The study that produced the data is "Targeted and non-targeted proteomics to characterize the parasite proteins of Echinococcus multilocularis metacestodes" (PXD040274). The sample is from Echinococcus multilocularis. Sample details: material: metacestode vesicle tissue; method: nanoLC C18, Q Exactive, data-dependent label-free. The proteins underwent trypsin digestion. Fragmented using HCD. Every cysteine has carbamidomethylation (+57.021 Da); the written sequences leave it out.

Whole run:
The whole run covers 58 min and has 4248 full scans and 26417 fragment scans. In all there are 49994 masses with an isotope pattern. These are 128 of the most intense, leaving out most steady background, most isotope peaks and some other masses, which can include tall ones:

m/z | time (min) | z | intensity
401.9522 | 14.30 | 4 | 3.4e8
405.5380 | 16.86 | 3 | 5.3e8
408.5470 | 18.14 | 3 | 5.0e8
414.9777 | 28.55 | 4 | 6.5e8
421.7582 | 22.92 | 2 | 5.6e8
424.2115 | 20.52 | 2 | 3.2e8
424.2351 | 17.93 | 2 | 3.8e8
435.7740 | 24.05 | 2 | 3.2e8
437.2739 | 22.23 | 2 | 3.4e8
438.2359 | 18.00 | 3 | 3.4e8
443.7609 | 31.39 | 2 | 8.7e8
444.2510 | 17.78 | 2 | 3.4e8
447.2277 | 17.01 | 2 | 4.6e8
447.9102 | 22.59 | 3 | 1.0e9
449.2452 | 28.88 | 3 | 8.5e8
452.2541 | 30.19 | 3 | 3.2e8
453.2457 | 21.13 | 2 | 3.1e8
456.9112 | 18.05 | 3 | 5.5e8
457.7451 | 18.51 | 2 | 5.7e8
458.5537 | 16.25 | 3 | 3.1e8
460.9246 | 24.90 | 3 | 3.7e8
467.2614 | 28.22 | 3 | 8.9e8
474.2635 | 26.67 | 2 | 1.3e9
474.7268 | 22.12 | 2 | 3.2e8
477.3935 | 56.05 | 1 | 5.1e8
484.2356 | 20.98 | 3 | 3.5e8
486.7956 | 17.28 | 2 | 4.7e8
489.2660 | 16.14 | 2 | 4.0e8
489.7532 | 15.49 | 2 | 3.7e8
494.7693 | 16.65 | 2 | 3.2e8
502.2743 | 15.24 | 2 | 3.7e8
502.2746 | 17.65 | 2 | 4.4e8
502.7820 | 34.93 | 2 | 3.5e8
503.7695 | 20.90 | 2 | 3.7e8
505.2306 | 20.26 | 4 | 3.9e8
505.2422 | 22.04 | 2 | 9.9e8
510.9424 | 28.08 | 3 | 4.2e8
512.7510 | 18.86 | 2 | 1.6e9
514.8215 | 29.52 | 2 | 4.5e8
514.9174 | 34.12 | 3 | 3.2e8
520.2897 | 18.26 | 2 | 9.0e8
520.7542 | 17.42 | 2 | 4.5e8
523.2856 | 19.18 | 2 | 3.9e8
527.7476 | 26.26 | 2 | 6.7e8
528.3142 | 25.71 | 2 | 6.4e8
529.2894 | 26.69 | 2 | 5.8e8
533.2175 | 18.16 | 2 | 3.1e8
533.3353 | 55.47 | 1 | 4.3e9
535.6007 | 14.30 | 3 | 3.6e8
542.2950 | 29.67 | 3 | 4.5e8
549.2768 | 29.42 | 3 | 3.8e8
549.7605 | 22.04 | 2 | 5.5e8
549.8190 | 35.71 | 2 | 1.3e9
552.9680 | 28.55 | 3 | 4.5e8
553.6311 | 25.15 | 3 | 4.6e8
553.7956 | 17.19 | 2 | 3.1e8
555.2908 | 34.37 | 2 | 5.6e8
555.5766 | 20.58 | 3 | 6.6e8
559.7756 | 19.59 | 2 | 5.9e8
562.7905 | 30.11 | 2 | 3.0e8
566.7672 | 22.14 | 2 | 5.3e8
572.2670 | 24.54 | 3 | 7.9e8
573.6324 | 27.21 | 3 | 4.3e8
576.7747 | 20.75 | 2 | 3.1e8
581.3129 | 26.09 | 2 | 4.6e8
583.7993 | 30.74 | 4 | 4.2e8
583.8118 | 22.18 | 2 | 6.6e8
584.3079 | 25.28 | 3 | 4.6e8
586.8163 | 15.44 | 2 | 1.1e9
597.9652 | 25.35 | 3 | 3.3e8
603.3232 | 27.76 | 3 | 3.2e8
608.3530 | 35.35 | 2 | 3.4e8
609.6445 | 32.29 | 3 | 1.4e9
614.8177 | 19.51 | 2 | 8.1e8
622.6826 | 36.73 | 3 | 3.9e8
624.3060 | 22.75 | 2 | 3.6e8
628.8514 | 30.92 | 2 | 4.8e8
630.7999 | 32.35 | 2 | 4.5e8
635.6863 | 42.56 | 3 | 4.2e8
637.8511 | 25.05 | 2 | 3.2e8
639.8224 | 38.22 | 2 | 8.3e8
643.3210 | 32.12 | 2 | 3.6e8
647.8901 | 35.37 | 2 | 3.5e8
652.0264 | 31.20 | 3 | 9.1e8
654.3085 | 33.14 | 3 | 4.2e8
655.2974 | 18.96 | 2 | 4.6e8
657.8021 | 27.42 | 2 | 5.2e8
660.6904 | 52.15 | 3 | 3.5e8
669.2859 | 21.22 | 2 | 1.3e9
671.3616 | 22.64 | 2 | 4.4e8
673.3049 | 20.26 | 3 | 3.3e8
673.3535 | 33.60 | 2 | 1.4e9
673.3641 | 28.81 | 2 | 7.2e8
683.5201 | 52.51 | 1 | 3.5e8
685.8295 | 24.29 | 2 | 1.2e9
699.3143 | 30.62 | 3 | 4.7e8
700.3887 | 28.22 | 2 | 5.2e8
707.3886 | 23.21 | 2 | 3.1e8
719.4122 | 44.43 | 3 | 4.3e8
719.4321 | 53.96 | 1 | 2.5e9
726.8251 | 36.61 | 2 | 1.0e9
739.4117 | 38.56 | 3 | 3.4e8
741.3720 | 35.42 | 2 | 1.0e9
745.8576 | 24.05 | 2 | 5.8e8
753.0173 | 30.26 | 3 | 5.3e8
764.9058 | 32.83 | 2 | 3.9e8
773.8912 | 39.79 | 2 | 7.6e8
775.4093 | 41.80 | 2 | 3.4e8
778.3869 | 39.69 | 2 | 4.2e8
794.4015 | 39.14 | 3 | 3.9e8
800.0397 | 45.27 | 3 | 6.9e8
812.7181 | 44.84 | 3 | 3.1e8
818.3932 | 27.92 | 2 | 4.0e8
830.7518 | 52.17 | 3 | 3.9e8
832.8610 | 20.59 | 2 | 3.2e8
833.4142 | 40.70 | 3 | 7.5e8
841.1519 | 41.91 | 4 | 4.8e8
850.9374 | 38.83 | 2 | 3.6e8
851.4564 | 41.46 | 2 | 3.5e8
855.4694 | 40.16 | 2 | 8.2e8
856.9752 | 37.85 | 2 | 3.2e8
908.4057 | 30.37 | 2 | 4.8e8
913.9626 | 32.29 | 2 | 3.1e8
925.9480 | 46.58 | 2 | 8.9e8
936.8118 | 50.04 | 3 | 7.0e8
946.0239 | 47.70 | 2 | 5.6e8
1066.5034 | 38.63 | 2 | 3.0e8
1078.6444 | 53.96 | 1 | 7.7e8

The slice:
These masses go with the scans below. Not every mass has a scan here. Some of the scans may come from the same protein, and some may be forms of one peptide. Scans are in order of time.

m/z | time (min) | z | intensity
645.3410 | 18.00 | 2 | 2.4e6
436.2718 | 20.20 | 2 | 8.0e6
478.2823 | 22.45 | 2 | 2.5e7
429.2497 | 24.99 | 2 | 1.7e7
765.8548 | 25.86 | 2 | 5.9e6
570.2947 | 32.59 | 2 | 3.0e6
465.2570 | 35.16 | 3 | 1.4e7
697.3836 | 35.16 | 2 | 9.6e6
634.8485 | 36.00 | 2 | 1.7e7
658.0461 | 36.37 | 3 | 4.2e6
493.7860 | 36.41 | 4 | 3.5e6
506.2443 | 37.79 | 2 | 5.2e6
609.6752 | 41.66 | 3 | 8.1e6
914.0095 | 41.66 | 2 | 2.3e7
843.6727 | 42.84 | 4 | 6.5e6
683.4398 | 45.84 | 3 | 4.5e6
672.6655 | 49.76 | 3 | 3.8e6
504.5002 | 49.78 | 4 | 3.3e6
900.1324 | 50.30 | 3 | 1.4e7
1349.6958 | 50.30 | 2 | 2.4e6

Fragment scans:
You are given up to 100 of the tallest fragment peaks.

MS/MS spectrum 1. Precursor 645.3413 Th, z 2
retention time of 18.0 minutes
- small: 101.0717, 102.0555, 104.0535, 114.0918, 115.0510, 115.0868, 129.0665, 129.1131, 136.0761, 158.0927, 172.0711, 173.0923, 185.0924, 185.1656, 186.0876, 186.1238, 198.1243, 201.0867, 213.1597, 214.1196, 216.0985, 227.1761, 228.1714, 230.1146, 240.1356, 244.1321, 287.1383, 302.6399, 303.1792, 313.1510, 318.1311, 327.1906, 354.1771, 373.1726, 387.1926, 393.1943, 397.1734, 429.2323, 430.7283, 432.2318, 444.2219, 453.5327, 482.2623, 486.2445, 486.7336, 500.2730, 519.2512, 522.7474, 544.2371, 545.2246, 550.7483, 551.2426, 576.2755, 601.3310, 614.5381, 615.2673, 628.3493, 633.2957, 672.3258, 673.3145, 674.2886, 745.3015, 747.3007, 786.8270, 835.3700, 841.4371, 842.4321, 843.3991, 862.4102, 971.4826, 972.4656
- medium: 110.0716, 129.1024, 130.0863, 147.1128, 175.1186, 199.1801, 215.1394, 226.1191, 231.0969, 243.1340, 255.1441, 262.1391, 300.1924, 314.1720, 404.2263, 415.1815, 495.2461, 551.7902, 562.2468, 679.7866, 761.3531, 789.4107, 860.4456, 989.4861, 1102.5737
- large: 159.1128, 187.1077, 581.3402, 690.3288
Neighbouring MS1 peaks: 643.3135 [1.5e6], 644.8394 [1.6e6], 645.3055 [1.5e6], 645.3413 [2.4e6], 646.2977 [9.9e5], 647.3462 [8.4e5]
Peak annotations: {"147.1128": "y(1) +K", "262.1391": "y(2) +D", "562.2468": "y(5) +GNE", "789.4107": "y(7) +VK", "860.4456": "y(8) +A", "430.7283": "y(8)(2+)", "989.4861": "y(9) +E", "495.2461": "y(9)(2+)", "1102.5737": "y(10) +I", "551.7902": "y(10)(2+)", "601.3310": "y(11)(2+) +V", "187.1077": "b(2) +SV", "300.1924": "b(3) +I", "429.2323": "b(4) +E", "500.2730": "b(5) +A", "129.1024": "y(1)-18", "130.0863": "y(1)-17", "244.1321": "y(2)-18", "373.1726": "y(3)-18", "544.2371": "y(5)-18", "545.2246": "y(5)-17", "672.3258": "y(6)-18", "673.3145": "y(6)-17", "842.4321": "y(8)-18", "971.4826": "y(9)-18", "972.4656": "y(9)-17", "486.2445": "y(9)-18(2+)", "486.7336": "y(9)-17(2+)", "482.2623": "b(5)-18", "159.1128": "a(2)", "172.0711": "internal GN", "173.0923": "internal EA-28", "185.1656": "internal VI-28", "186.1238": "internal KG", "201.0867": "internal EA", "213.1597": "internal VI", "215.1394": "internal IE-28", "228.1714": "internal VK", "243.1340": "internal IE", "314.1720": "internal IEA", "102.0555": "immonium E"}
Candidate sequences:
  SVIEAVKGNEDK with an M+1 precursor (99%)

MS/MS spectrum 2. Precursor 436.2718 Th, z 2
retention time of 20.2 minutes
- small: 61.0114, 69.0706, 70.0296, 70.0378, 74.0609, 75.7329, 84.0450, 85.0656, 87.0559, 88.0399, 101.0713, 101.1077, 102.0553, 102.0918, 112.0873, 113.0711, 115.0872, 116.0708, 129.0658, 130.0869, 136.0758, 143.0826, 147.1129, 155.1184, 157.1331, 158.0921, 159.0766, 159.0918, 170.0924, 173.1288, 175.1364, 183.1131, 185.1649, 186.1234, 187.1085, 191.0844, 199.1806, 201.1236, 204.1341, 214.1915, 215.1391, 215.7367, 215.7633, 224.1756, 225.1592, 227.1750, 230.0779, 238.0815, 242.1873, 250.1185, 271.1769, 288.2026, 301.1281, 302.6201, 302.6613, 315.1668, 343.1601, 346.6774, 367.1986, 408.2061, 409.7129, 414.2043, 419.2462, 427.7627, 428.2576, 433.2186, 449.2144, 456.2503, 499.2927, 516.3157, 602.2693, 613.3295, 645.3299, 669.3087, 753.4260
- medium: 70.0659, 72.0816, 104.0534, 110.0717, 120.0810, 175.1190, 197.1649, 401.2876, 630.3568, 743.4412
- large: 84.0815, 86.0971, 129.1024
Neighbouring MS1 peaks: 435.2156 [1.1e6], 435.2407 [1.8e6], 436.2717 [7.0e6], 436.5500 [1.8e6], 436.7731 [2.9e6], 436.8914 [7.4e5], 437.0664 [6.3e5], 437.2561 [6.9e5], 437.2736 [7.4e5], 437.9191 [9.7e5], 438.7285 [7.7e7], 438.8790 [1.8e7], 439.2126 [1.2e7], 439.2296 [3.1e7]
Peak annotations: {"175.1190": "y(1) +R", "288.2026": "y(2) +I", "401.2876": "y(3) +L", "516.3157": "y(4) +D", "630.3568": "y(5) +N", "743.4412": "y(6) +L", "242.1873": "b(2) +KL", "158.0921": "y(1)-17", "271.1769": "y(2)-17", "499.2927": "y(4)-17", "613.3295": "y(5)-17", "224.1756": "b(2)-18", "225.1592": "b(2)-17", "101.1077": "a(1)", "214.1915": "a(2)", "427.7627": "p-17(2+)", "343.1601": "internal LND", "84.0815": "immonium K-17", "86.0971": "immonium L/I", "87.0559": "immonium N", "88.0399": "immonium D", "112.0873": "immonium R-17"}
Candidate sequences:
  KLNDLIR (98%)

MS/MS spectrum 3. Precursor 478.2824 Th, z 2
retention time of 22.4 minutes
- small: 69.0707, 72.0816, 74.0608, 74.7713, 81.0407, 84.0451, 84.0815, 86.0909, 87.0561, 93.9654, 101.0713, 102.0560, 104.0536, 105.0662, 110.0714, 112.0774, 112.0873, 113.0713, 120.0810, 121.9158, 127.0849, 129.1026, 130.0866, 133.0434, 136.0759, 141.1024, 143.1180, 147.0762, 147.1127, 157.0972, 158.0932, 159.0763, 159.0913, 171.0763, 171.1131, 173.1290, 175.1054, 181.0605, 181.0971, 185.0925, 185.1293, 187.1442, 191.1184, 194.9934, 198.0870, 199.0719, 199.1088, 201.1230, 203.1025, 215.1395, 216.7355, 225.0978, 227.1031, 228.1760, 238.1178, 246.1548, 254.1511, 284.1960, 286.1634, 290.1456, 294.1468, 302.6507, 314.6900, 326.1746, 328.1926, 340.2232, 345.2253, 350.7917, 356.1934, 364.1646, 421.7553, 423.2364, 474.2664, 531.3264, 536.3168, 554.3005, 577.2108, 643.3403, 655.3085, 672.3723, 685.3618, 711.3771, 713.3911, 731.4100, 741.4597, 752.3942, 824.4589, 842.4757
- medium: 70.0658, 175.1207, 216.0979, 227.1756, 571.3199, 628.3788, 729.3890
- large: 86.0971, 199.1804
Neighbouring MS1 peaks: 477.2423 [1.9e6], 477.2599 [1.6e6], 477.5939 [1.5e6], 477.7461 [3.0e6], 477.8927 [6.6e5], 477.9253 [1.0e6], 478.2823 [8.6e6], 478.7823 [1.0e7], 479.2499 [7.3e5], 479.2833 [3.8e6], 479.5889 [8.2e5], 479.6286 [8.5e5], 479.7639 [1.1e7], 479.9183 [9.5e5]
Peak annotations: {"175.1207": "y(1) +R", "246.1548": "y(2) +A", "345.2253": "y(3) +V", "474.2664": "y(4) +E", "571.3199": "y(5) +P", "286.1634": "y(5)(2+)", "672.3723": "y(6) +T", "729.3890": "y(7) +G", "842.4757": "y(8) +L", "227.1756": "b(2) +IL", "284.1960": "b(3) +G", "158.0932": "y(1)-17", "328.1926": "y(3)-17", "554.3005": "y(5)-17", "711.3771": "y(7)-18", "356.1934": "y(7)-18(2+)", "824.4589": "y(8)-18", "199.1804": "a(2)", "143.1180": "internal LG-28", "159.0763": "internal GT", "171.1131": "internal LG", "181.0971": "internal TP-18", "199.1088": "internal TP", "227.1031": "internal PE", "70.0658": "immonium P", "72.0816": "immonium V", "74.0608": "immonium T", "84.0451": "immonium E-18", "86.0971": "immonium L/I", "102.0560": "immonium E", "112.0873": "immonium R-17"}
Candidate sequences:
  ILGTPEVAR (99%)

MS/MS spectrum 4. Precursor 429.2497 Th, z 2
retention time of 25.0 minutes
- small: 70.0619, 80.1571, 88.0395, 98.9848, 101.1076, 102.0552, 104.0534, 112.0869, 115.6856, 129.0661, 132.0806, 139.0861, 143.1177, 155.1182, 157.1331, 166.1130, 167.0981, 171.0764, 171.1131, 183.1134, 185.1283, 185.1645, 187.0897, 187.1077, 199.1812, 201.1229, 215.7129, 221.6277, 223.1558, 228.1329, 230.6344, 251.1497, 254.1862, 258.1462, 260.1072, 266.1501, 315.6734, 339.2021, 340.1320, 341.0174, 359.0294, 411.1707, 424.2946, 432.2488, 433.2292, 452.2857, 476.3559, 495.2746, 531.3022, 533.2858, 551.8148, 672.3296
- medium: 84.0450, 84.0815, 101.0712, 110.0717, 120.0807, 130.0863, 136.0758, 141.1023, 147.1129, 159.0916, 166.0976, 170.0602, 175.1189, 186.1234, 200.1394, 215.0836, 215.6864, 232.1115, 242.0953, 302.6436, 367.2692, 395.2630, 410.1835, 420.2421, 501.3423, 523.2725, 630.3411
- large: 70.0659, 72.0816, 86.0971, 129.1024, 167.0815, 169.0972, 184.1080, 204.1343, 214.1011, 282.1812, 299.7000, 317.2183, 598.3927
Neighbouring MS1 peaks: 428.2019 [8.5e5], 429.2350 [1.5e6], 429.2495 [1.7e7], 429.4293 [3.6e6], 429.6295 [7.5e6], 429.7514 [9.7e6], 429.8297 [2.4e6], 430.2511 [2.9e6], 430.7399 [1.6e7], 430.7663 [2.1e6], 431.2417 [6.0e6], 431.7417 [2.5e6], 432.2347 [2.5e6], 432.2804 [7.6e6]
Peak annotations: {"147.1129": "y(1) +K", "204.1343": "y(2) +G", "317.2183": "y(3) +I", "501.3423": "y(5) +AL", "598.3927": "y(6) +P", "299.7000": "y(6)(2+)", "260.1072": "b(2) +QM", "129.1024": "y(1)-18", "130.0863": "y(1)-17", "186.1234": "y(2)-18", "187.1077": "y(2)-17", "242.0953": "b(2)-18", "340.1320": "b(3)-17", "410.1835": "b(4)-18", "411.1707": "b(4)-17", "523.2725": "b(5)-18", "101.0712": "a(1)", "232.1115": "a(2)", "420.2421": "p-18(2+)", "282.1812": "internal PAL", "395.2630": "internal PALI", "452.2857": "internal PALIG", "70.0659": "immonium P", "84.0450": "immonium Q-17", "84.0815": "immonium K-17", "86.0971": "immonium L/I", "101.1076": "immonium K", "104.0534": "immonium M"}
Candidate sequences:
  QMPALIGK (99%)

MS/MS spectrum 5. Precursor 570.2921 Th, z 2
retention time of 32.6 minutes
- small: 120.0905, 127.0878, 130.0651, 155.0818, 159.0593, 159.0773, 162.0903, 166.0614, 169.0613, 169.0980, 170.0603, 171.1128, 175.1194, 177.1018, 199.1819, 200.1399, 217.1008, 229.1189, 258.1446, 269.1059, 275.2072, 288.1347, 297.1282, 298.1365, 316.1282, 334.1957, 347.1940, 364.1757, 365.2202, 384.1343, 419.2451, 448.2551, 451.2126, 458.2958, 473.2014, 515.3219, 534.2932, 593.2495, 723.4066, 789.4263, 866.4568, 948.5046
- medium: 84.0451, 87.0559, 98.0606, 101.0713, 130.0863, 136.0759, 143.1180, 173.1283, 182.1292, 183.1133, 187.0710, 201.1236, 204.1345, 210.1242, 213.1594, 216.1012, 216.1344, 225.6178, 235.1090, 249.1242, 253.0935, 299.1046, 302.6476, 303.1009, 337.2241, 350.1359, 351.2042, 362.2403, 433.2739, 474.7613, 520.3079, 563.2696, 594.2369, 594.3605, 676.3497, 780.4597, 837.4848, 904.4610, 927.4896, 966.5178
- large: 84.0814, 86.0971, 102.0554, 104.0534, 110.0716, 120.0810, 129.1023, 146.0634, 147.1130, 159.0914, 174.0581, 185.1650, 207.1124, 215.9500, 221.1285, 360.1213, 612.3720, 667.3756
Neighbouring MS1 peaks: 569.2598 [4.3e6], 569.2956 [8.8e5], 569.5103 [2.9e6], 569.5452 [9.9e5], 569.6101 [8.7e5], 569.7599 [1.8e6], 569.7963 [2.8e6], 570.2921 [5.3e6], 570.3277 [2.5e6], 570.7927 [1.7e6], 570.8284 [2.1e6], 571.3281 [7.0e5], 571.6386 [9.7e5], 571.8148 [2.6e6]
Peak annotations: {"147.1130": "y(1) +K", "275.2072": "y(2) +K", "362.2403": "y(3) +S", "433.2739": "y(4) +A", "520.3079": "y(5) +S", "667.3756": "y(6) +F", "334.1957": "y(6)(2+)", "780.4597": "y(7) +L", "837.4848": "y(8) +G", "419.2451": "y(8)(2+)", "966.5178": "y(9) +E", "174.0581": "b(1) +[Acetyl]-M", "303.1009": "b(2) +E", "360.1213": "b(3) +G", "473.2014": "b(4) +L", "129.1023": "y(1)-18", "130.0863": "y(1)-17", "948.5046": "y(9)-18", "474.7613": "y(9)-18(2+)", "146.0634": "a(1)", "84.0451": "immonium E-18", "84.0814": "immonium K-17", "86.0971": "immonium L/I", "102.0554": "immonium E", "104.0534": "immonium M", "120.0810": "immonium F"}
Candidate sequences:
  [Acetyl]-MEGLFSASKK (99%)

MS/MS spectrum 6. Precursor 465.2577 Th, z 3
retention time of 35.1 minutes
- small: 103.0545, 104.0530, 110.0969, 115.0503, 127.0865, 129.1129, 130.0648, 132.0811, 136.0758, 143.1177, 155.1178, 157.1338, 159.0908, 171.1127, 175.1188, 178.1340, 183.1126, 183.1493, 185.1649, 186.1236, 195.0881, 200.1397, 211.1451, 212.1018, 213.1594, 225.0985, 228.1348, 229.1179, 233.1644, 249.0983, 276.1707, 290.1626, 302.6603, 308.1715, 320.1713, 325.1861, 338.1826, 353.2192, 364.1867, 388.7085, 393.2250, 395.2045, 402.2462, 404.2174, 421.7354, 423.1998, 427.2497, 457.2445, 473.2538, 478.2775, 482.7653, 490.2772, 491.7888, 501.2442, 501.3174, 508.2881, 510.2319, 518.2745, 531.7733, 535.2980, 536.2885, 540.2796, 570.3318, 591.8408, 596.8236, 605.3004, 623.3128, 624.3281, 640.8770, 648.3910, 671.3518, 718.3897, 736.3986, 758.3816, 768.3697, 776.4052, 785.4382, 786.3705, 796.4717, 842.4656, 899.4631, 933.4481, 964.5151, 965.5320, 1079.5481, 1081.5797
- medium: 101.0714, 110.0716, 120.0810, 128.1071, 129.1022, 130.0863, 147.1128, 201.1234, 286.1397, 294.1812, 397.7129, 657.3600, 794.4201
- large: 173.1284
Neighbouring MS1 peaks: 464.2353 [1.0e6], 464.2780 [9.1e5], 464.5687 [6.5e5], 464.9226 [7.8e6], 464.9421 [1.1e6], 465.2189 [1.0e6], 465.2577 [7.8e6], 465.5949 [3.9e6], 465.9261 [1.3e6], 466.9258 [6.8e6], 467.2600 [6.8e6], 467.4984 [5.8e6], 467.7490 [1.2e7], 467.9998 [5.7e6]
Peak annotations: {"147.1128": "y(1) +K", "294.1812": "y(2) +F", "457.2445": "y(3) +Y", "570.3318": "y(4) +L", "657.3600": "y(5) +S", "794.4201": "y(6) +H", "397.7129": "y(6)(2+)", "482.7653": "y(8)(2+) +GL", "1079.5481": "y(9) +D", "540.2796": "y(9)(2+)", "596.8236": "y(10)(2+) +I", "201.1234": "b(2) +TV", "736.3986": "b(7)", "129.1022": "y(1)-18", "130.0863": "y(1)-17", "276.1707": "y(2)-18", "776.4052": "y(6)-18", "388.7085": "y(6)-18(2+)", "183.1126": "b(2)-18", "718.3897": "b(7)-18", "173.1284": "a(2)", "143.1177": "internal GL-28", "171.1127": "internal GL", "185.1649": "internal VI-28", "213.1594": "internal VI", "225.0985": "internal HS", "229.1179": "internal ID", "286.1397": "internal IDG", "308.1715": "internal GLH", "320.1713": "internal LHS-18", "338.1826": "internal LHS", "364.1867": "internal SLY", "395.2045": "internal GLHS", "423.1998": "internal DGLH", "501.2442": "internal HSLY", "110.0716": "immonium H", "120.0810": "immonium F", "136.0758": "immonium Y"}
Candidate sequences:
  TVIDGLHSLYFK with an M+1 precursor (99%)

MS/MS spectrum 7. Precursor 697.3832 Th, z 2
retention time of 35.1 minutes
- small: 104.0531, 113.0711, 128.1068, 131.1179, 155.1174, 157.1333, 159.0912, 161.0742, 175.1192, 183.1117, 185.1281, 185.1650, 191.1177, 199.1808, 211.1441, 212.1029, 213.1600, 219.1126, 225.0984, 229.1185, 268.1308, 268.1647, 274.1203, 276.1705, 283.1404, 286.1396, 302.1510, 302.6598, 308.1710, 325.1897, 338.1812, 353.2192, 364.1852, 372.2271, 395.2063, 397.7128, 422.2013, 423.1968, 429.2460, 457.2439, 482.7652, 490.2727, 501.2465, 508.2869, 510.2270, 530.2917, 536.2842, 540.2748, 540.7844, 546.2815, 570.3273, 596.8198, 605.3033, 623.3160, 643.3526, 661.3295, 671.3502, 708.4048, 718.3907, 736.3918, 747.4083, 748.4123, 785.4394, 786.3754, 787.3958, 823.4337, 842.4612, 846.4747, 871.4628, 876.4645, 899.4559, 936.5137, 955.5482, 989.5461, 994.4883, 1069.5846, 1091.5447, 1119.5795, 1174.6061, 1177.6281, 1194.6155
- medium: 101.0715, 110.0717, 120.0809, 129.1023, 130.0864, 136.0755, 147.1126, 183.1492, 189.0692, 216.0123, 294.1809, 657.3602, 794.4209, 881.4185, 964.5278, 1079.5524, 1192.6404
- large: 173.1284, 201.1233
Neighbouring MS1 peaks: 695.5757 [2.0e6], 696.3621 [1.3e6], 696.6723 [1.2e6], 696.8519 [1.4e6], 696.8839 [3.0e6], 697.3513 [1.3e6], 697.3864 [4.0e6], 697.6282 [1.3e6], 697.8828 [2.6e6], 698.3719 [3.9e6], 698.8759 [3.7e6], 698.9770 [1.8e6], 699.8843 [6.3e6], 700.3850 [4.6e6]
Peak annotations: {"147.1126": "y(1) +K", "294.1809": "y(2) +F", "457.2439": "y(3) +Y", "570.3273": "y(4) +L", "657.3602": "y(5) +S", "794.4209": "y(6) +H", "397.7128": "y(6)(2+)", "964.5278": "y(8) +GL", "482.7652": "y(8)(2+)", "1079.5524": "y(9) +D", "540.2748": "y(9)(2+)", "1192.6404": "y(10) +I", "596.8198": "y(10)(2+)", "201.1233": "b(2) +TV", "736.3918": "b(7)", "823.4337": "b(8) +S", "936.5137": "b(9) +L", "129.1023": "y(1)-18", "130.0864": "y(1)-17", "276.1705": "y(2)-18", "183.1117": "b(2)-18", "718.3907": "b(7)-18", "173.1284": "a(2)", "708.4048": "a(7)", "185.1650": "internal VI-28", "213.1600": "internal VI", "225.0984": "internal HS", "229.1185": "internal ID", "286.1396": "internal IDG", "308.1710": "internal GLH", "338.1812": "internal LHS", "364.1852": "internal SLY", "395.2063": "internal GLHS", "423.1968": "internal DGLH", "501.2465": "internal HSLY", "110.0717": "immonium H", "120.0809": "immonium F", "136.0755": "immonium Y"}
Candidate sequences:
  TVIDGLHSLYFK with an M+1 precursor (99%)

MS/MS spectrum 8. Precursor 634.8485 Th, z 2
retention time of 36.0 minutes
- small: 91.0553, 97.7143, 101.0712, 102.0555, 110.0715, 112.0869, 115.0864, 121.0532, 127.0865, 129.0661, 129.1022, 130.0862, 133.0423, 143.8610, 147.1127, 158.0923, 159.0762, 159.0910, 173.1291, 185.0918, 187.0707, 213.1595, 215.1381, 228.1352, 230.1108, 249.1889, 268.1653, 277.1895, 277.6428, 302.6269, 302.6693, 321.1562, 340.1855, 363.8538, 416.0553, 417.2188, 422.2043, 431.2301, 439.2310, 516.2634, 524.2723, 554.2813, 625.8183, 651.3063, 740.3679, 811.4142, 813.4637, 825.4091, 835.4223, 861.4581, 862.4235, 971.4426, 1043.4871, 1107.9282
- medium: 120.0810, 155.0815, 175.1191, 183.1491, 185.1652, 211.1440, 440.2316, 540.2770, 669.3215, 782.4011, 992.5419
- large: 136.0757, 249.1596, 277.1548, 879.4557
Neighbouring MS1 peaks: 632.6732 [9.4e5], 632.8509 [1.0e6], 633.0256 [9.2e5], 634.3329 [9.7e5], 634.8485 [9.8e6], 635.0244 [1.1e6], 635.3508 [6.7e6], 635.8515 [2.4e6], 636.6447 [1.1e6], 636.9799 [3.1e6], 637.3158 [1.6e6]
Peak annotations: {"175.1191": "y(1) +R", "439.2310": "y(3) +TY", "540.2770": "y(4) +T", "669.3215": "y(5) +E", "782.4011": "y(6) +L", "879.4557": "y(7) +P", "440.2316": "y(7)(2+)", "992.5419": "y(8) +L", "277.1548": "b(2) +YL", "158.0923": "y(1)-17", "321.1562": "y(2)-17", "422.2043": "y(3)-17", "651.3063": "y(5)-18", "862.4235": "y(7)-17", "431.2301": "y(7)-18(2+)", "249.1596": "a(2)", "183.1491": "internal LP-28", "211.1440": "internal LP", "340.1855": "internal PLE", "102.0555": "immonium E", "112.0869": "immonium R-17", "136.0757": "immonium Y"}
Candidate sequences:
  YLLPLETTYR (99%)

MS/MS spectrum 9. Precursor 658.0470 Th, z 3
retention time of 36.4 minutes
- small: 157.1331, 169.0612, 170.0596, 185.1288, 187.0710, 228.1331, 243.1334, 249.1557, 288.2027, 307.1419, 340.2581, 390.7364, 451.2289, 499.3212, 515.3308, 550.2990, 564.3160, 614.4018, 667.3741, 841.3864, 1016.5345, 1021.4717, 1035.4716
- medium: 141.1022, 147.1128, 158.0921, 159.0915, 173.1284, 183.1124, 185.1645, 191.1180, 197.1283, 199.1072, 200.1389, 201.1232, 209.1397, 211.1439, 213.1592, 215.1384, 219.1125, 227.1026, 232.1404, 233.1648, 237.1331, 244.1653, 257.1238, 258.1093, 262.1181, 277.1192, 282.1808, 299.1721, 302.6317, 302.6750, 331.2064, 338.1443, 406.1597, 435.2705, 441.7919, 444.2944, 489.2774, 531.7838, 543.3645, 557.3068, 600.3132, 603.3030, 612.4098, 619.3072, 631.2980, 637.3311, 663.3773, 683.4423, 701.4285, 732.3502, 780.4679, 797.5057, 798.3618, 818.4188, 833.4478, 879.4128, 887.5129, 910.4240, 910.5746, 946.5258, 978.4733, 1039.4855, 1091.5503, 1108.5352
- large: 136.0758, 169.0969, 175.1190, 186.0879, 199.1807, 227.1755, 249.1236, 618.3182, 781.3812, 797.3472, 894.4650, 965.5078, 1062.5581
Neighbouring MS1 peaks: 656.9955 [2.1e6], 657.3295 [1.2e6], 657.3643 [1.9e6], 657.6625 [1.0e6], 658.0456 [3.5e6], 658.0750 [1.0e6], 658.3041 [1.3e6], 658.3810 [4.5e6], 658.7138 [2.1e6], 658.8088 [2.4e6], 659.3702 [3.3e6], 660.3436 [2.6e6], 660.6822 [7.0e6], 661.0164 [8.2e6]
Peak annotations: {"175.1190": "y(1) +R", "489.2774": "y(4) +NLS", "618.3182": "y(5) +E", "781.3812": "y(6) +Y", "894.4650": "y(7) +I", "965.5078": "y(8) +A", "1062.5581": "y(9) +P", "531.7838": "y(9)(2+)", "499.3212": "b(4)", "612.4098": "b(5) +I", "683.4423": "b(6) +A", "910.5746": "b(8) +NL", "158.0921": "y(1)-17", "600.3132": "y(5)-18", "780.4679": "b(7)-17", "390.7364": "b(7)-17(2+)", "282.1808": "internal LPA", "299.1721": "internal IAN", "136.0758": "immonium Y"}
Candidate sequences:
  KKELIANLPAIYENLSR (99%)
Probably mixed in: SDPEWSVINLR, charge 2, m/z 658.33; its peaks: y(2) 288.2027, y(4) 515.3308, y(5) 614.4018, y(6) 701.4285, y(7) 887.5129

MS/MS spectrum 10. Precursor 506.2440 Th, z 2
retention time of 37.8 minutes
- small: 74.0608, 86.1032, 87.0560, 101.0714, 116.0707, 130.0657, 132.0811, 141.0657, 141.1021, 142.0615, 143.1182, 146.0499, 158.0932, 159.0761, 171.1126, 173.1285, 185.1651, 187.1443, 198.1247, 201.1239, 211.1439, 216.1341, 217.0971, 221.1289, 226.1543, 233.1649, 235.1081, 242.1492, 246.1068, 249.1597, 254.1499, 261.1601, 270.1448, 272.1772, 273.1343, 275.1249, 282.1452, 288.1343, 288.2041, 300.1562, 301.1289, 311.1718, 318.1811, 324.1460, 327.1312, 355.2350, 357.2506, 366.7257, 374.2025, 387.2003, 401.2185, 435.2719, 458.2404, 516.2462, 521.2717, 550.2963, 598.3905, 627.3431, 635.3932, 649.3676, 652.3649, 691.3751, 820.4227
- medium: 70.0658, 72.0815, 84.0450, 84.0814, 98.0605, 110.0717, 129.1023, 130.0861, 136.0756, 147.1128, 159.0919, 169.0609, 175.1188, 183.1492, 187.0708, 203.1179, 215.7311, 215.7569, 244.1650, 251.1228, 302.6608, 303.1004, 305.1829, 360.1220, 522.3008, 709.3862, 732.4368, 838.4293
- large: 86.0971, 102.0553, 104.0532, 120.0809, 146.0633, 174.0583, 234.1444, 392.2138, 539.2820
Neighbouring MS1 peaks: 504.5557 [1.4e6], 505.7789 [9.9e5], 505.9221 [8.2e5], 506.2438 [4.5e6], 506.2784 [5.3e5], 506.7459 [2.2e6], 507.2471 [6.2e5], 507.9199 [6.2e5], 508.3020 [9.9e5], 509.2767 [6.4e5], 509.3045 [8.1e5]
Relative to scan 5, this peptide measures about 128.10 Da lighter. Recurring here: that scan's b(1), b(2), b(3) and y(1). Moved by the same mass, divided by the ion's charge: that scan's y(3) to 234.1444 (y(2) here), y(4) to 305.1829 (y(3) here), y(5) to 392.2138 (y(4) here), y(6) to 539.2820 (y(5) here), y(6)(2+) to 270.1448 (y(5)(2+) here).
Peak annotations: {"147.1128": "y(1) +K", "234.1444": "y(2) +S", "305.1829": "y(3) +A", "392.2138": "y(4) +S", "539.2820": "y(5) +F", "270.1448": "y(5)(2+)", "652.3649": "y(6) +L", "709.3862": "y(7) +G", "838.4293": "y(8) +E", "174.0583": "b(1) +[Acetyl]-M", "303.1004": "b(2) +E", "360.1220": "b(3) +G", "129.1023": "y(1)-18", "130.0861": "y(1)-17", "216.1341": "y(2)-18", "374.2025": "y(4)-18", "521.2717": "y(5)-18", "691.3751": "y(7)-18", "820.4227": "y(8)-18", "146.0633": "a(1)", "141.0657": "internal SA-18", "143.1182": "internal GL-28", "159.0761": "internal SA", "169.0609": "internal EG-18", "171.1126": "internal GL", "187.0708": "internal EG", "217.0971": "internal FS-18", "233.1649": "internal LF-28", "235.1081": "internal FS", "246.1068": "internal SAS", "261.1601": "internal LF", "282.1452": "internal EGL-18", "300.1562": "internal EGL", "318.1811": "internal GLF", "84.0450": "immonium E-18", "84.0814": "immonium K-17", "86.0971": "immonium L/I", "102.0553": "immonium E", "104.0532": "immonium M", "120.0809": "immonium F"}
Candidate sequences:
  [Acetyl]-MEGLFSASK (99%)

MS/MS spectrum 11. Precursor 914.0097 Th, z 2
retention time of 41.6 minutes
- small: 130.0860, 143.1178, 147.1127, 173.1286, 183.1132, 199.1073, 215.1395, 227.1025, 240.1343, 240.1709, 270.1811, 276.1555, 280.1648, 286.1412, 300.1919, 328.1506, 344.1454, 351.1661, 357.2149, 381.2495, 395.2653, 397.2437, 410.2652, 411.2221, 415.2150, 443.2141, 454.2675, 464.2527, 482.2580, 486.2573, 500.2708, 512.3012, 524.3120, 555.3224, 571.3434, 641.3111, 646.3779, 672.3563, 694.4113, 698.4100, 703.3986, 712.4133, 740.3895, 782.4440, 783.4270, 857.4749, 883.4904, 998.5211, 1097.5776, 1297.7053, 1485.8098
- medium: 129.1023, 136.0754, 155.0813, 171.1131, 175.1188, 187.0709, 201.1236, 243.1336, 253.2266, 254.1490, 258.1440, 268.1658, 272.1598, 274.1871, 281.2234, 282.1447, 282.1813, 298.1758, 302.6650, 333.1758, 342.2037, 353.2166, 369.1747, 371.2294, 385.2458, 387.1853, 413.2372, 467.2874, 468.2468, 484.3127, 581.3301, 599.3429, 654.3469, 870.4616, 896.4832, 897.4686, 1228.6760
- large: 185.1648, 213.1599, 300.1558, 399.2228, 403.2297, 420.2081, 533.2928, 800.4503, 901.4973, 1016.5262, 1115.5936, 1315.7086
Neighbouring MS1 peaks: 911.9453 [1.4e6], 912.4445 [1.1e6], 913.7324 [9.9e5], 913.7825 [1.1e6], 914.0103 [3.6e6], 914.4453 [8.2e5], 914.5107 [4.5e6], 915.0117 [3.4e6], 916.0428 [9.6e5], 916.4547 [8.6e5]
Peak annotations: {"147.1127": "y(1) +K", "276.1555": "y(2) +E", "333.1758": "y(3) +G", "420.2081": "y(4) +S", "533.2928": "y(5) +L", "646.3779": "y(6) +I", "703.3986": "y(7) +G", "800.4503": "y(8) +P", "901.4973": "y(9) +T", "1016.5262": "y(10) +D", "1115.5936": "y(11) +V", "1228.6760": "y(12) +L", "1315.7086": "y(13) +S", "1485.8098": "y(15) +GI", "213.1599": "b(2) +VL", "342.2037": "b(3) +E", "399.2228": "b(4) +G", "599.3429": "b(6) +IS", "129.1023": "y(1)-18", "130.0860": "y(1)-17", "258.1440": "y(2)-18", "782.4440": "y(8)-18", "783.4270": "y(8)-17", "883.4904": "y(9)-18", "998.5211": "y(10)-18", "1097.5776": "y(11)-18", "1297.7053": "y(13)-18", "581.3301": "b(6)-18", "694.4113": "b(7)-18", "185.1648": "a(2)", "371.2294": "a(4)", "571.3434": "a(6)", "143.1178": "internal GI-28", "155.0813": "internal PG", "171.1131": "internal GI", "173.1286": "internal IS-28", "183.1132": "internal IS-18", "187.0709": "internal EG", "199.1073": "internal TP", "201.1236": "internal IS", "215.1395": "internal LE-28", "243.1336": "internal LE", "268.1658": "internal PGI", "282.1447": "internal LEG-18", "282.1813": "internal SLV-18", "300.1558": "internal LEG", "300.1919": "internal SLV", "381.2495": "internal PGIL", "387.1853": "internal EGIS", "413.2372": "internal LEGI", "415.2150": "internal SLVD"}
Candidate sequences:
  VLEGISLVDTPGILSGEK (99%)

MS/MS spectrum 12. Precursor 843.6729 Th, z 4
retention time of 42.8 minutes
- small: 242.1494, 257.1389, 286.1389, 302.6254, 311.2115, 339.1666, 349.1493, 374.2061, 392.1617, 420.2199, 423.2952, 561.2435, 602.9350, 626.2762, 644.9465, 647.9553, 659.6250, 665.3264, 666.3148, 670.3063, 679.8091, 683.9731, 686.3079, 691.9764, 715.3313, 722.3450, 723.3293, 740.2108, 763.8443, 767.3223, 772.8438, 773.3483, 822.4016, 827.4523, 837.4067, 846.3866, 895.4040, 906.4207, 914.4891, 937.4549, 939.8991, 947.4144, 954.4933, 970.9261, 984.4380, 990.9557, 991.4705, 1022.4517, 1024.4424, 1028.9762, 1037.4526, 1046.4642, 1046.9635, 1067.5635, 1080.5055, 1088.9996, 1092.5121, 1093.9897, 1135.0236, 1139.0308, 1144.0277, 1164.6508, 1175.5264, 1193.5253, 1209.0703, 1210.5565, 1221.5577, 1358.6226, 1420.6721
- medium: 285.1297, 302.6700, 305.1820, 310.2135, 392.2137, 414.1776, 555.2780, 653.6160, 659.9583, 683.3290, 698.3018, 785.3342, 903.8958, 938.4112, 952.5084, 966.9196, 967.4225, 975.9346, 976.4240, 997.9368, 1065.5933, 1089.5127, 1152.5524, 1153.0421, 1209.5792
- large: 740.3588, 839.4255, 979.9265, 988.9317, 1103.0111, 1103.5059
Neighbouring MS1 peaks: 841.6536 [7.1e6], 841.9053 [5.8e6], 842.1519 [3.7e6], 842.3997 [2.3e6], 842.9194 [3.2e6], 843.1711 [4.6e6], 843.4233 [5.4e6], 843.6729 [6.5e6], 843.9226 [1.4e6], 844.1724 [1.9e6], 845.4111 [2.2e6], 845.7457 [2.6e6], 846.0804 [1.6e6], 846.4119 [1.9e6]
Peak annotations: {"305.1820": "y(3) +TGK", "392.2137": "y(4) +S", "555.2780": "y(5) +Y", "683.3290": "y(6) +Q", "740.3588": "y(7) +G", "839.4255": "y(8) +V", "420.2199": "y(8)(2+)", "952.5084": "y(9) +L", "1065.5933": "y(10) +L", "1164.6508": "y(11) +V", "285.1297": "b(2) +FH", "414.1776": "b(3) +E", "561.2435": "b(4) +F", "698.3018": "b(5) +H", "785.3342": "b(6) +S", "1092.5121": "b(9) +PPL", "1221.5577": "b(10) +E", "1358.6226": "b(11) +H", "679.8091": "b(11)(2+)", "715.3313": "b(12)(2+) +A", "772.8438": "b(13)(2+) +D", "846.3866": "b(14)(2+) +F", "903.8958": "b(15)(2+) +D", "602.9350": "b(15)(3+)", "947.4144": "b(16)(2+) +S", "997.9368": "b(17)(2+) +T", "1046.4642": "b(18)(2+) +P", "1103.0111": "b(19)(2+) +I", "1152.5524": "b(20)(2+) +V", "1209.0703": "b(21)(2+) +L", "374.2061": "y(4)-18", "665.3264": "y(6)-18", "666.3148": "y(6)-17", "722.3450": "y(7)-18", "723.3293": "y(7)-17", "822.4016": "y(8)-17", "767.3223": "b(6)-18", "763.8443": "b(13)-18(2+)", "938.4112": "b(16)-18(2+)", "988.9317": "b(17)-18(2+)", "1037.4526": "b(18)-18(2+)", "1093.9897": "b(19)-18(2+)", "257.1389": "a(2)", "670.3063": "a(5)", "286.1389": "internal STP", "310.2135": "internal PIV", "349.1493": "internal GQY", "423.2952": "internal PIVL", "773.3483": "b(13)(2+) M+1", "1046.9635": "b(18)(2+) M+1", "1103.5059": "b(19)(2+) M+1", "1209.5792": "b(21)(2+) M+1"}
Candidate sequences:
  FHEFHSPPLEHADFDSTPIVLLVGQYSTGK with an M+3 precursor (99%)

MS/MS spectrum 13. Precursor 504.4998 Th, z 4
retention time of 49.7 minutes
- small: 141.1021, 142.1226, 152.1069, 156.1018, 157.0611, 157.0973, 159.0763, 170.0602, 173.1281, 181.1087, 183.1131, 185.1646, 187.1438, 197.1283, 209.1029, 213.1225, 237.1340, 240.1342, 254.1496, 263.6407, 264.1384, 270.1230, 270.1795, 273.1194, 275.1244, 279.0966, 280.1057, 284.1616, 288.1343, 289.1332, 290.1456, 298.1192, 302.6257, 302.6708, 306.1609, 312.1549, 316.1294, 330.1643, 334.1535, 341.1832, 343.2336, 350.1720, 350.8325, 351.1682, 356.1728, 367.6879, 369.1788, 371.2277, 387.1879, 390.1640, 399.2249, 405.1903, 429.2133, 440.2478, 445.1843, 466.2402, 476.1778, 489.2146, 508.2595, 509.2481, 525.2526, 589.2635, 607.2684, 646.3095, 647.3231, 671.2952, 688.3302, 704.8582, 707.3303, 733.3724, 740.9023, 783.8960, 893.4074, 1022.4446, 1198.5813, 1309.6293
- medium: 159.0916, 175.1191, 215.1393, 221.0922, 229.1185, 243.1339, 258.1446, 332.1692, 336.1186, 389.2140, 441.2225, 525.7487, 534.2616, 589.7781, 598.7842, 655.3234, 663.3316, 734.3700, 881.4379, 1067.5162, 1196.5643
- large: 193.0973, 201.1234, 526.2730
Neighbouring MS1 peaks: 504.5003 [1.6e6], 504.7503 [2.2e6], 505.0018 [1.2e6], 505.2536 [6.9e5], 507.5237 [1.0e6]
Peak annotations: {"175.1191": "y(1) +R", "290.1456": "y(2) +D", "389.2140": "y(3) +V", "526.2730": "y(4) +H", "263.6407": "y(4)(2+)", "663.3316": "y(5) +H", "332.1692": "y(5)(2+)", "734.3700": "y(6) +A", "367.6879": "y(6)(2+)", "881.4379": "y(7) +F", "441.2225": "y(7)(2+)", "1067.5162": "y(8) +W", "534.2616": "y(8)(2+)", "1196.5643": "y(9) +E", "598.7842": "y(9)(2+)", "655.3234": "y(10)(2+) +I", "704.8582": "y(11)(2+) +V", "733.3724": "y(12)(2+) +G", "783.8960": "y(13)(2+) +T", "221.0922": "b(2) +GY", "336.1186": "b(3) +D", "607.2684": "b(6) +LTG", "273.1194": "y(2)-17", "508.2595": "y(4)-18", "509.2481": "y(4)-17", "646.3095": "y(5)-17", "525.2526": "y(8)-18(2+)", "525.7487": "y(8)-17(2+)", "589.7781": "y(9)-18(2+)", "589.2635": "b(6)-18", "688.3302": "b(7)-18", "193.0973": "a(2)", "157.0973": "internal GV", "159.0763": "internal TG", "181.1087": "internal AH-28", "187.1438": "internal LT-28", "197.1283": "internal LT-18", "201.1234": "internal DL-28", "209.1029": "internal AH", "215.1393": "internal LT", "229.1185": "internal DL", "237.1340": "internal HV", "240.1342": "internal TGV-18", "243.1339": "internal IE", "258.1446": "internal TGV", "270.1795": "internal GVI", "275.1244": "internal HH", "279.0966": "internal YD", "288.1343": "internal EW-28", "298.1192": "internal EW-18", "306.1609": "internal WF-28", "312.1549": "internal DLT-18", "316.1294": "internal EW", "330.1643": "internal DLT", "334.1535": "internal WF", "356.1728": "internal FAH", "371.2277": "internal LTGV", "387.1879": "internal DLTG", "399.2249": "internal GVIE", "405.1903": "internal WFA", "429.2133": "internal IEW", "159.0916": "immonium W"}
Candidate sequences:
  GYDLTGVIEWFAHHVDR (99%)

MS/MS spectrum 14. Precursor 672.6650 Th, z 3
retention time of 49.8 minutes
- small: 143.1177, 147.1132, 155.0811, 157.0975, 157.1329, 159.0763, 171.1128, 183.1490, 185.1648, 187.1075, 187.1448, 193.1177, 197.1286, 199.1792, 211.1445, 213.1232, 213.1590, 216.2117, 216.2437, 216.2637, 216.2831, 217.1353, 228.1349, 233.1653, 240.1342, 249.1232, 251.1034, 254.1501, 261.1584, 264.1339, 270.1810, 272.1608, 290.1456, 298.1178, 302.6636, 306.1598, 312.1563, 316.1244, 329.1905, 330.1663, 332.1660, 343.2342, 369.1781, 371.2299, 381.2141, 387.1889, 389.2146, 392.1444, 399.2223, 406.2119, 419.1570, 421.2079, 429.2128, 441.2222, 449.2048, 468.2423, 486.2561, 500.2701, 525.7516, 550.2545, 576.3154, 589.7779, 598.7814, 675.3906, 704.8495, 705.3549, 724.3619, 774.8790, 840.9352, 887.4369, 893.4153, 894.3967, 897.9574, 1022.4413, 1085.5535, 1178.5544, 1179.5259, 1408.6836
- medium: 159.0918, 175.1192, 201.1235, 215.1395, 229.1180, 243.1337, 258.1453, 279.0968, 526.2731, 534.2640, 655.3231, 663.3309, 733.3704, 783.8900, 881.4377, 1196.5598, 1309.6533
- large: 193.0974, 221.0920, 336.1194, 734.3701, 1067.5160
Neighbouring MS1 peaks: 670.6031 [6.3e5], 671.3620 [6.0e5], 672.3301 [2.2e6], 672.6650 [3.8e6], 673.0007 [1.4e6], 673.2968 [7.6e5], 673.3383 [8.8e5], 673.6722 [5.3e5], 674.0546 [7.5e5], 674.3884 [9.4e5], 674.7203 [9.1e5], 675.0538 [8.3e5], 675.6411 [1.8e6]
Peak annotations: {"175.1192": "y(1) +R", "290.1456": "y(2) +D", "389.2146": "y(3) +V", "526.2731": "y(4) +H", "663.3309": "y(5) +H", "332.1660": "y(5)(2+)", "734.3701": "y(6) +A", "881.4377": "y(7) +F", "441.2222": "y(7)(2+)", "1067.5160": "y(8) +W", "534.2640": "y(8)(2+)", "1196.5598": "y(9) +E", "598.7814": "y(9)(2+)", "1309.6533": "y(10) +I", "655.3231": "y(10)(2+)", "733.3704": "y(12)(2+) +GV", "783.8900": "y(13)(2+) +T", "897.9574": "y(15)(2+) +DL", "221.0920": "b(2) +GY", "336.1194": "b(3) +D", "449.2048": "b(4) +L", "550.2545": "b(5) +T", "525.7516": "y(8)-17(2+)", "1178.5544": "y(9)-18", "1179.5259": "y(9)-17", "589.7779": "y(9)-18(2+)", "724.3619": "y(12)-18(2+)", "193.0974": "a(2)", "421.2079": "a(4)", "157.0975": "internal GV", "159.0763": "internal TG", "185.1648": "internal VI-28", "187.1448": "internal LT-28", "197.1286": "internal LT-18", "201.1235": "internal DL-28", "213.1590": "internal VI", "215.1395": "internal LT", "229.1180": "internal DL", "240.1342": "internal TGV-18", "243.1337": "internal IE", "251.1034": "internal YD-28", "254.1501": "internal LTG-18", "258.1453": "internal TGV", "270.1810": "internal GVI", "272.1608": "internal LTG", "279.0968": "internal YD", "312.1563": "internal DLT-18", "330.1663": "internal DLT", "371.2299": "internal LTGV", "387.1889": "internal DLTG", "399.2223": "internal GVIE", "429.2128": "internal IEW", "159.0918": "immonium W"}
Candidate sequences:
  GYDLTGVIEWFAHHVDR with an M+1 precursor (99%)

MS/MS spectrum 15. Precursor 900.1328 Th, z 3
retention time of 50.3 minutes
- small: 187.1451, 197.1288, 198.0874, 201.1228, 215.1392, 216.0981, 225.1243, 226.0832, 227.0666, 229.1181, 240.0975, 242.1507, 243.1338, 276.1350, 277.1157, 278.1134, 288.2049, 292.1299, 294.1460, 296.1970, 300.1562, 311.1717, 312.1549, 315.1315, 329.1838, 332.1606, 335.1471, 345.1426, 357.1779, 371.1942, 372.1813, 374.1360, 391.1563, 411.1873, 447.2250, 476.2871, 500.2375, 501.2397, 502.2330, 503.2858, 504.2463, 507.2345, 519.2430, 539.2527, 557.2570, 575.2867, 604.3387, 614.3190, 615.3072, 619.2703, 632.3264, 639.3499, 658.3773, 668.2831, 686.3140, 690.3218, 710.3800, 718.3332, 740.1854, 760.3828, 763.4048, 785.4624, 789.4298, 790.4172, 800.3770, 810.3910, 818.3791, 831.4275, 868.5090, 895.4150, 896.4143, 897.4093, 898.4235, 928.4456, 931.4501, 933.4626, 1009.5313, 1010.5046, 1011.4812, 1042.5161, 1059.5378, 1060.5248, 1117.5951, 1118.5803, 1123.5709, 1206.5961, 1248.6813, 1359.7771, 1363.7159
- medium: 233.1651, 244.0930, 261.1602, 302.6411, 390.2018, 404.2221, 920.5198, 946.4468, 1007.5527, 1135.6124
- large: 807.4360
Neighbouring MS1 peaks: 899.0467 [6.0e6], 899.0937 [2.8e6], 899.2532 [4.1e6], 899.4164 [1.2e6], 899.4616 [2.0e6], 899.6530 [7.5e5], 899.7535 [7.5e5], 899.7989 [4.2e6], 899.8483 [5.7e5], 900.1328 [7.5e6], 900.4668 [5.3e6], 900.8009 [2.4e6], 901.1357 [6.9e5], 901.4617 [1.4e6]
Peak annotations: {"288.2049": "y(2) +IR", "476.2871": "y(4) +ST", "639.3499": "y(5) +Y", "710.3800": "y(6) +A", "807.4360": "y(7) +P", "404.2221": "y(7)(2+)", "920.5198": "y(8) +L", "1007.5527": "y(9) +S", "1135.6124": "y(10) +Q", "1248.6813": "y(11) +L", "1363.7159": "y(12) +D", "261.1602": "b(2) +LF", "390.2018": "b(3) +E", "503.2858": "b(4) +L", "632.3264": "b(5) +E", "760.3828": "b(6) +Q", "831.4275": "b(7) +A", "946.4468": "b(8) +D", "1059.5378": "b(9) +L", "1206.5961": "b(10) +F", "311.1717": "y(5)-18(2+)", "789.4298": "y(7)-18", "790.4172": "y(7)-17", "1117.5951": "y(10)-18", "1118.5803": "y(10)-17", "614.3190": "b(5)-18", "928.4456": "b(8)-18", "1042.5161": "b(9)-17", "233.1651": "a(2)", "187.1451": "internal TI-28", "197.1288": "internal TI-18", "198.0874": "internal QS-18", "201.1228": "internal SL", "215.1392": "internal TI", "216.0981": "internal QS", "225.1243": "internal EL-18", "229.1181": "internal DL", "242.1507": "internal LQ", "243.1338": "internal EL", "244.0930": "internal QD", "276.1350": "internal FQ", "277.1157": "internal FE", "300.1562": "internal ADL", "315.1315": "internal QAD", "329.1838": "internal LQS", "332.1606": "internal PAY", "357.1779": "internal QDL", "371.1942": "internal LEQ", "447.2250": "internal ADLF", "500.2375": "internal ELEQ", "504.2463": "internal DLFQ", "519.2430": "internal FELE", "501.2397": "internal ELEQ M+1"}
Candidate sequences:
  LFELEQADLFQDLQSLPAYSTIR with an M+1 precursor (99%)

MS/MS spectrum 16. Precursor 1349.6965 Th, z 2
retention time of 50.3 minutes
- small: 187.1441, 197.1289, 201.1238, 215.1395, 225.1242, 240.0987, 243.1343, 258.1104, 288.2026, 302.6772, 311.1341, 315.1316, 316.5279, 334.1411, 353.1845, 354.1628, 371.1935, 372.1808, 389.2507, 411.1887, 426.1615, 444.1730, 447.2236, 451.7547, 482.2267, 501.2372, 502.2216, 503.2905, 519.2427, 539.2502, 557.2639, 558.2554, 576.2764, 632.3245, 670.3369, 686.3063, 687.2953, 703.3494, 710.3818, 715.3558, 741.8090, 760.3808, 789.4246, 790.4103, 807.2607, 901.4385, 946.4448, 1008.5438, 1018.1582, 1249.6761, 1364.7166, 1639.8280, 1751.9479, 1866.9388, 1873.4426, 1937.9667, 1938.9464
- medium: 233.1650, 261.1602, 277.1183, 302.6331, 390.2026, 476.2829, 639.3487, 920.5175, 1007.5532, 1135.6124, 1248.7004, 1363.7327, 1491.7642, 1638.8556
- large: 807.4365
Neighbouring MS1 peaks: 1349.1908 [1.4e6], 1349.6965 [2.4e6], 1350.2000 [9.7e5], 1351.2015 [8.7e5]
Peak annotations: {"288.2026": "y(2) +IR", "389.2507": "y(3) +T", "476.2829": "y(4) +S", "639.3487": "y(5) +Y", "710.3818": "y(6) +A", "807.4365": "y(7) +P", "920.5175": "y(8) +L", "1007.5532": "y(9) +S", "1135.6124": "y(10) +Q", "1248.7004": "y(11) +L", "1363.7327": "y(12) +D", "1491.7642": "y(13) +Q", "1638.8556": "y(14) +F", "1751.9479": "y(15) +L", "1866.9388": "y(16) +D", "1937.9667": "y(17) +A", "261.1602": "b(2) +LF", "390.2026": "b(3) +E", "503.2905": "b(4) +L", "632.3245": "b(5) +E", "760.3808": "b(6) +Q", "946.4448": "b(8) +AD", "789.4246": "y(7)-18", "790.4103": "y(7)-17", "233.1650": "a(2)", "187.1441": "internal TI-28", "197.1289": "internal TI-18", "201.1238": "internal SL", "215.1395": "internal TI", "225.1242": "internal EL-18", "240.0987": "internal EQ-18", "243.1343": "internal EL", "258.1104": "internal EQ", "277.1183": "internal FE", "315.1316": "internal QAD", "353.1845": "internal LEQ-18", "371.1935": "internal LEQ", "444.1730": "internal EQAD", "447.2236": "internal ADLF", "519.2427": "internal FELE"}
Candidate sequences:
  LFELEQADLFQDLQSLPAYSTIR with an M+1 precursor (99%)

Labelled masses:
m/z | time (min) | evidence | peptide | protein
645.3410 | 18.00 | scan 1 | SVIEAVKGNEDK with an M+1 precursor | Receptor Mediated Endocytosis family member (A0A068Y8S1)
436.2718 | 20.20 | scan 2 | KLNDLIR | Receptor Mediated Endocytosis family member (A0A068Y8S1)
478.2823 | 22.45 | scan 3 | ILGTPEVAR | Receptor Mediated Endocytosis family member (A0A068Y8S1)
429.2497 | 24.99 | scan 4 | QMPALIGK | Receptor Mediated Endocytosis family member (A0A068Y8S1)
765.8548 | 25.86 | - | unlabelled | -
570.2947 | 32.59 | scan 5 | [Acetyl]-MEGLFSASKK | Receptor Mediated Endocytosis family member (A0A068Y8S1)
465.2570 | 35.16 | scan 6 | TVIDGLHSLYFK with an M+1 precursor | Receptor Mediated Endocytosis family member (A0A068Y8S1)
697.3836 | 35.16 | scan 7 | TVIDGLHSLYFK with an M+1 precursor | Receptor Mediated Endocytosis family member (A0A068Y8S1)
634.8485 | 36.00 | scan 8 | YLLPLETTYR | Receptor Mediated Endocytosis family member (A0A068Y8S1)
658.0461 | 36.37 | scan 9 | KKELIANLPAIYENLSR | Receptor Mediated Endocytosis family member (A0A068Y8S1)
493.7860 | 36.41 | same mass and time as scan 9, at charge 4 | KKELIANLPAIYENLSR | Receptor Mediated Endocytosis family member (A0A068Y8S1)
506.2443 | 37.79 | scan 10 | [Acetyl]-MEGLFSASK | Receptor Mediated Endocytosis family member (A0A068Y8S1)
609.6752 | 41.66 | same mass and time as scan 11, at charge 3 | VLEGISLVDTPGILSGEK | Receptor Mediated Endocytosis family member (A0A068Y8S1)
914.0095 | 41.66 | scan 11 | VLEGISLVDTPGILSGEK | Receptor Mediated Endocytosis family member (A0A068Y8S1)
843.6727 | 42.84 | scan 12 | FHEFHSPPLEHADFDSTPIVLLVGQYSTGK with an M+3 precursor | Receptor Mediated Endocytosis family member (A0A068Y8S1)
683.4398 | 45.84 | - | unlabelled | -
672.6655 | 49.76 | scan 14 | GYDLTGVIEWFAHHVDR with an M+1 precursor | Receptor Mediated Endocytosis family member (A0A068Y8S1)
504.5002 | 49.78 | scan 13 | GYDLTGVIEWFAHHVDR | Receptor Mediated Endocytosis family member (A0A068Y8S1)
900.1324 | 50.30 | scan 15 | LFELEQADLFQDLQSLPAYSTIR with an M+1 precursor | Receptor Mediated Endocytosis family member (A0A068Y8S1)
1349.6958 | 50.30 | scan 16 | LFELEQADLFQDLQSLPAYSTIR with an M+1 precursor | Receptor Mediated Endocytosis family member (A0A068Y8S1)

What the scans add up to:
- Scans 1, 2, 3, 4, 5, 6, 7, 8, 9, 10, 11, 12, 13, 14, 15 and 16: 13 peptides of Receptor Mediated Endocytosis family member (EmuJ_000851900, A0A068Y8S1). These scans cover residues 1-10, 19-70, 144-161, 167-183, 201-212, 242-250, 269-298, 316-323 and 327-343 of its 563 residues.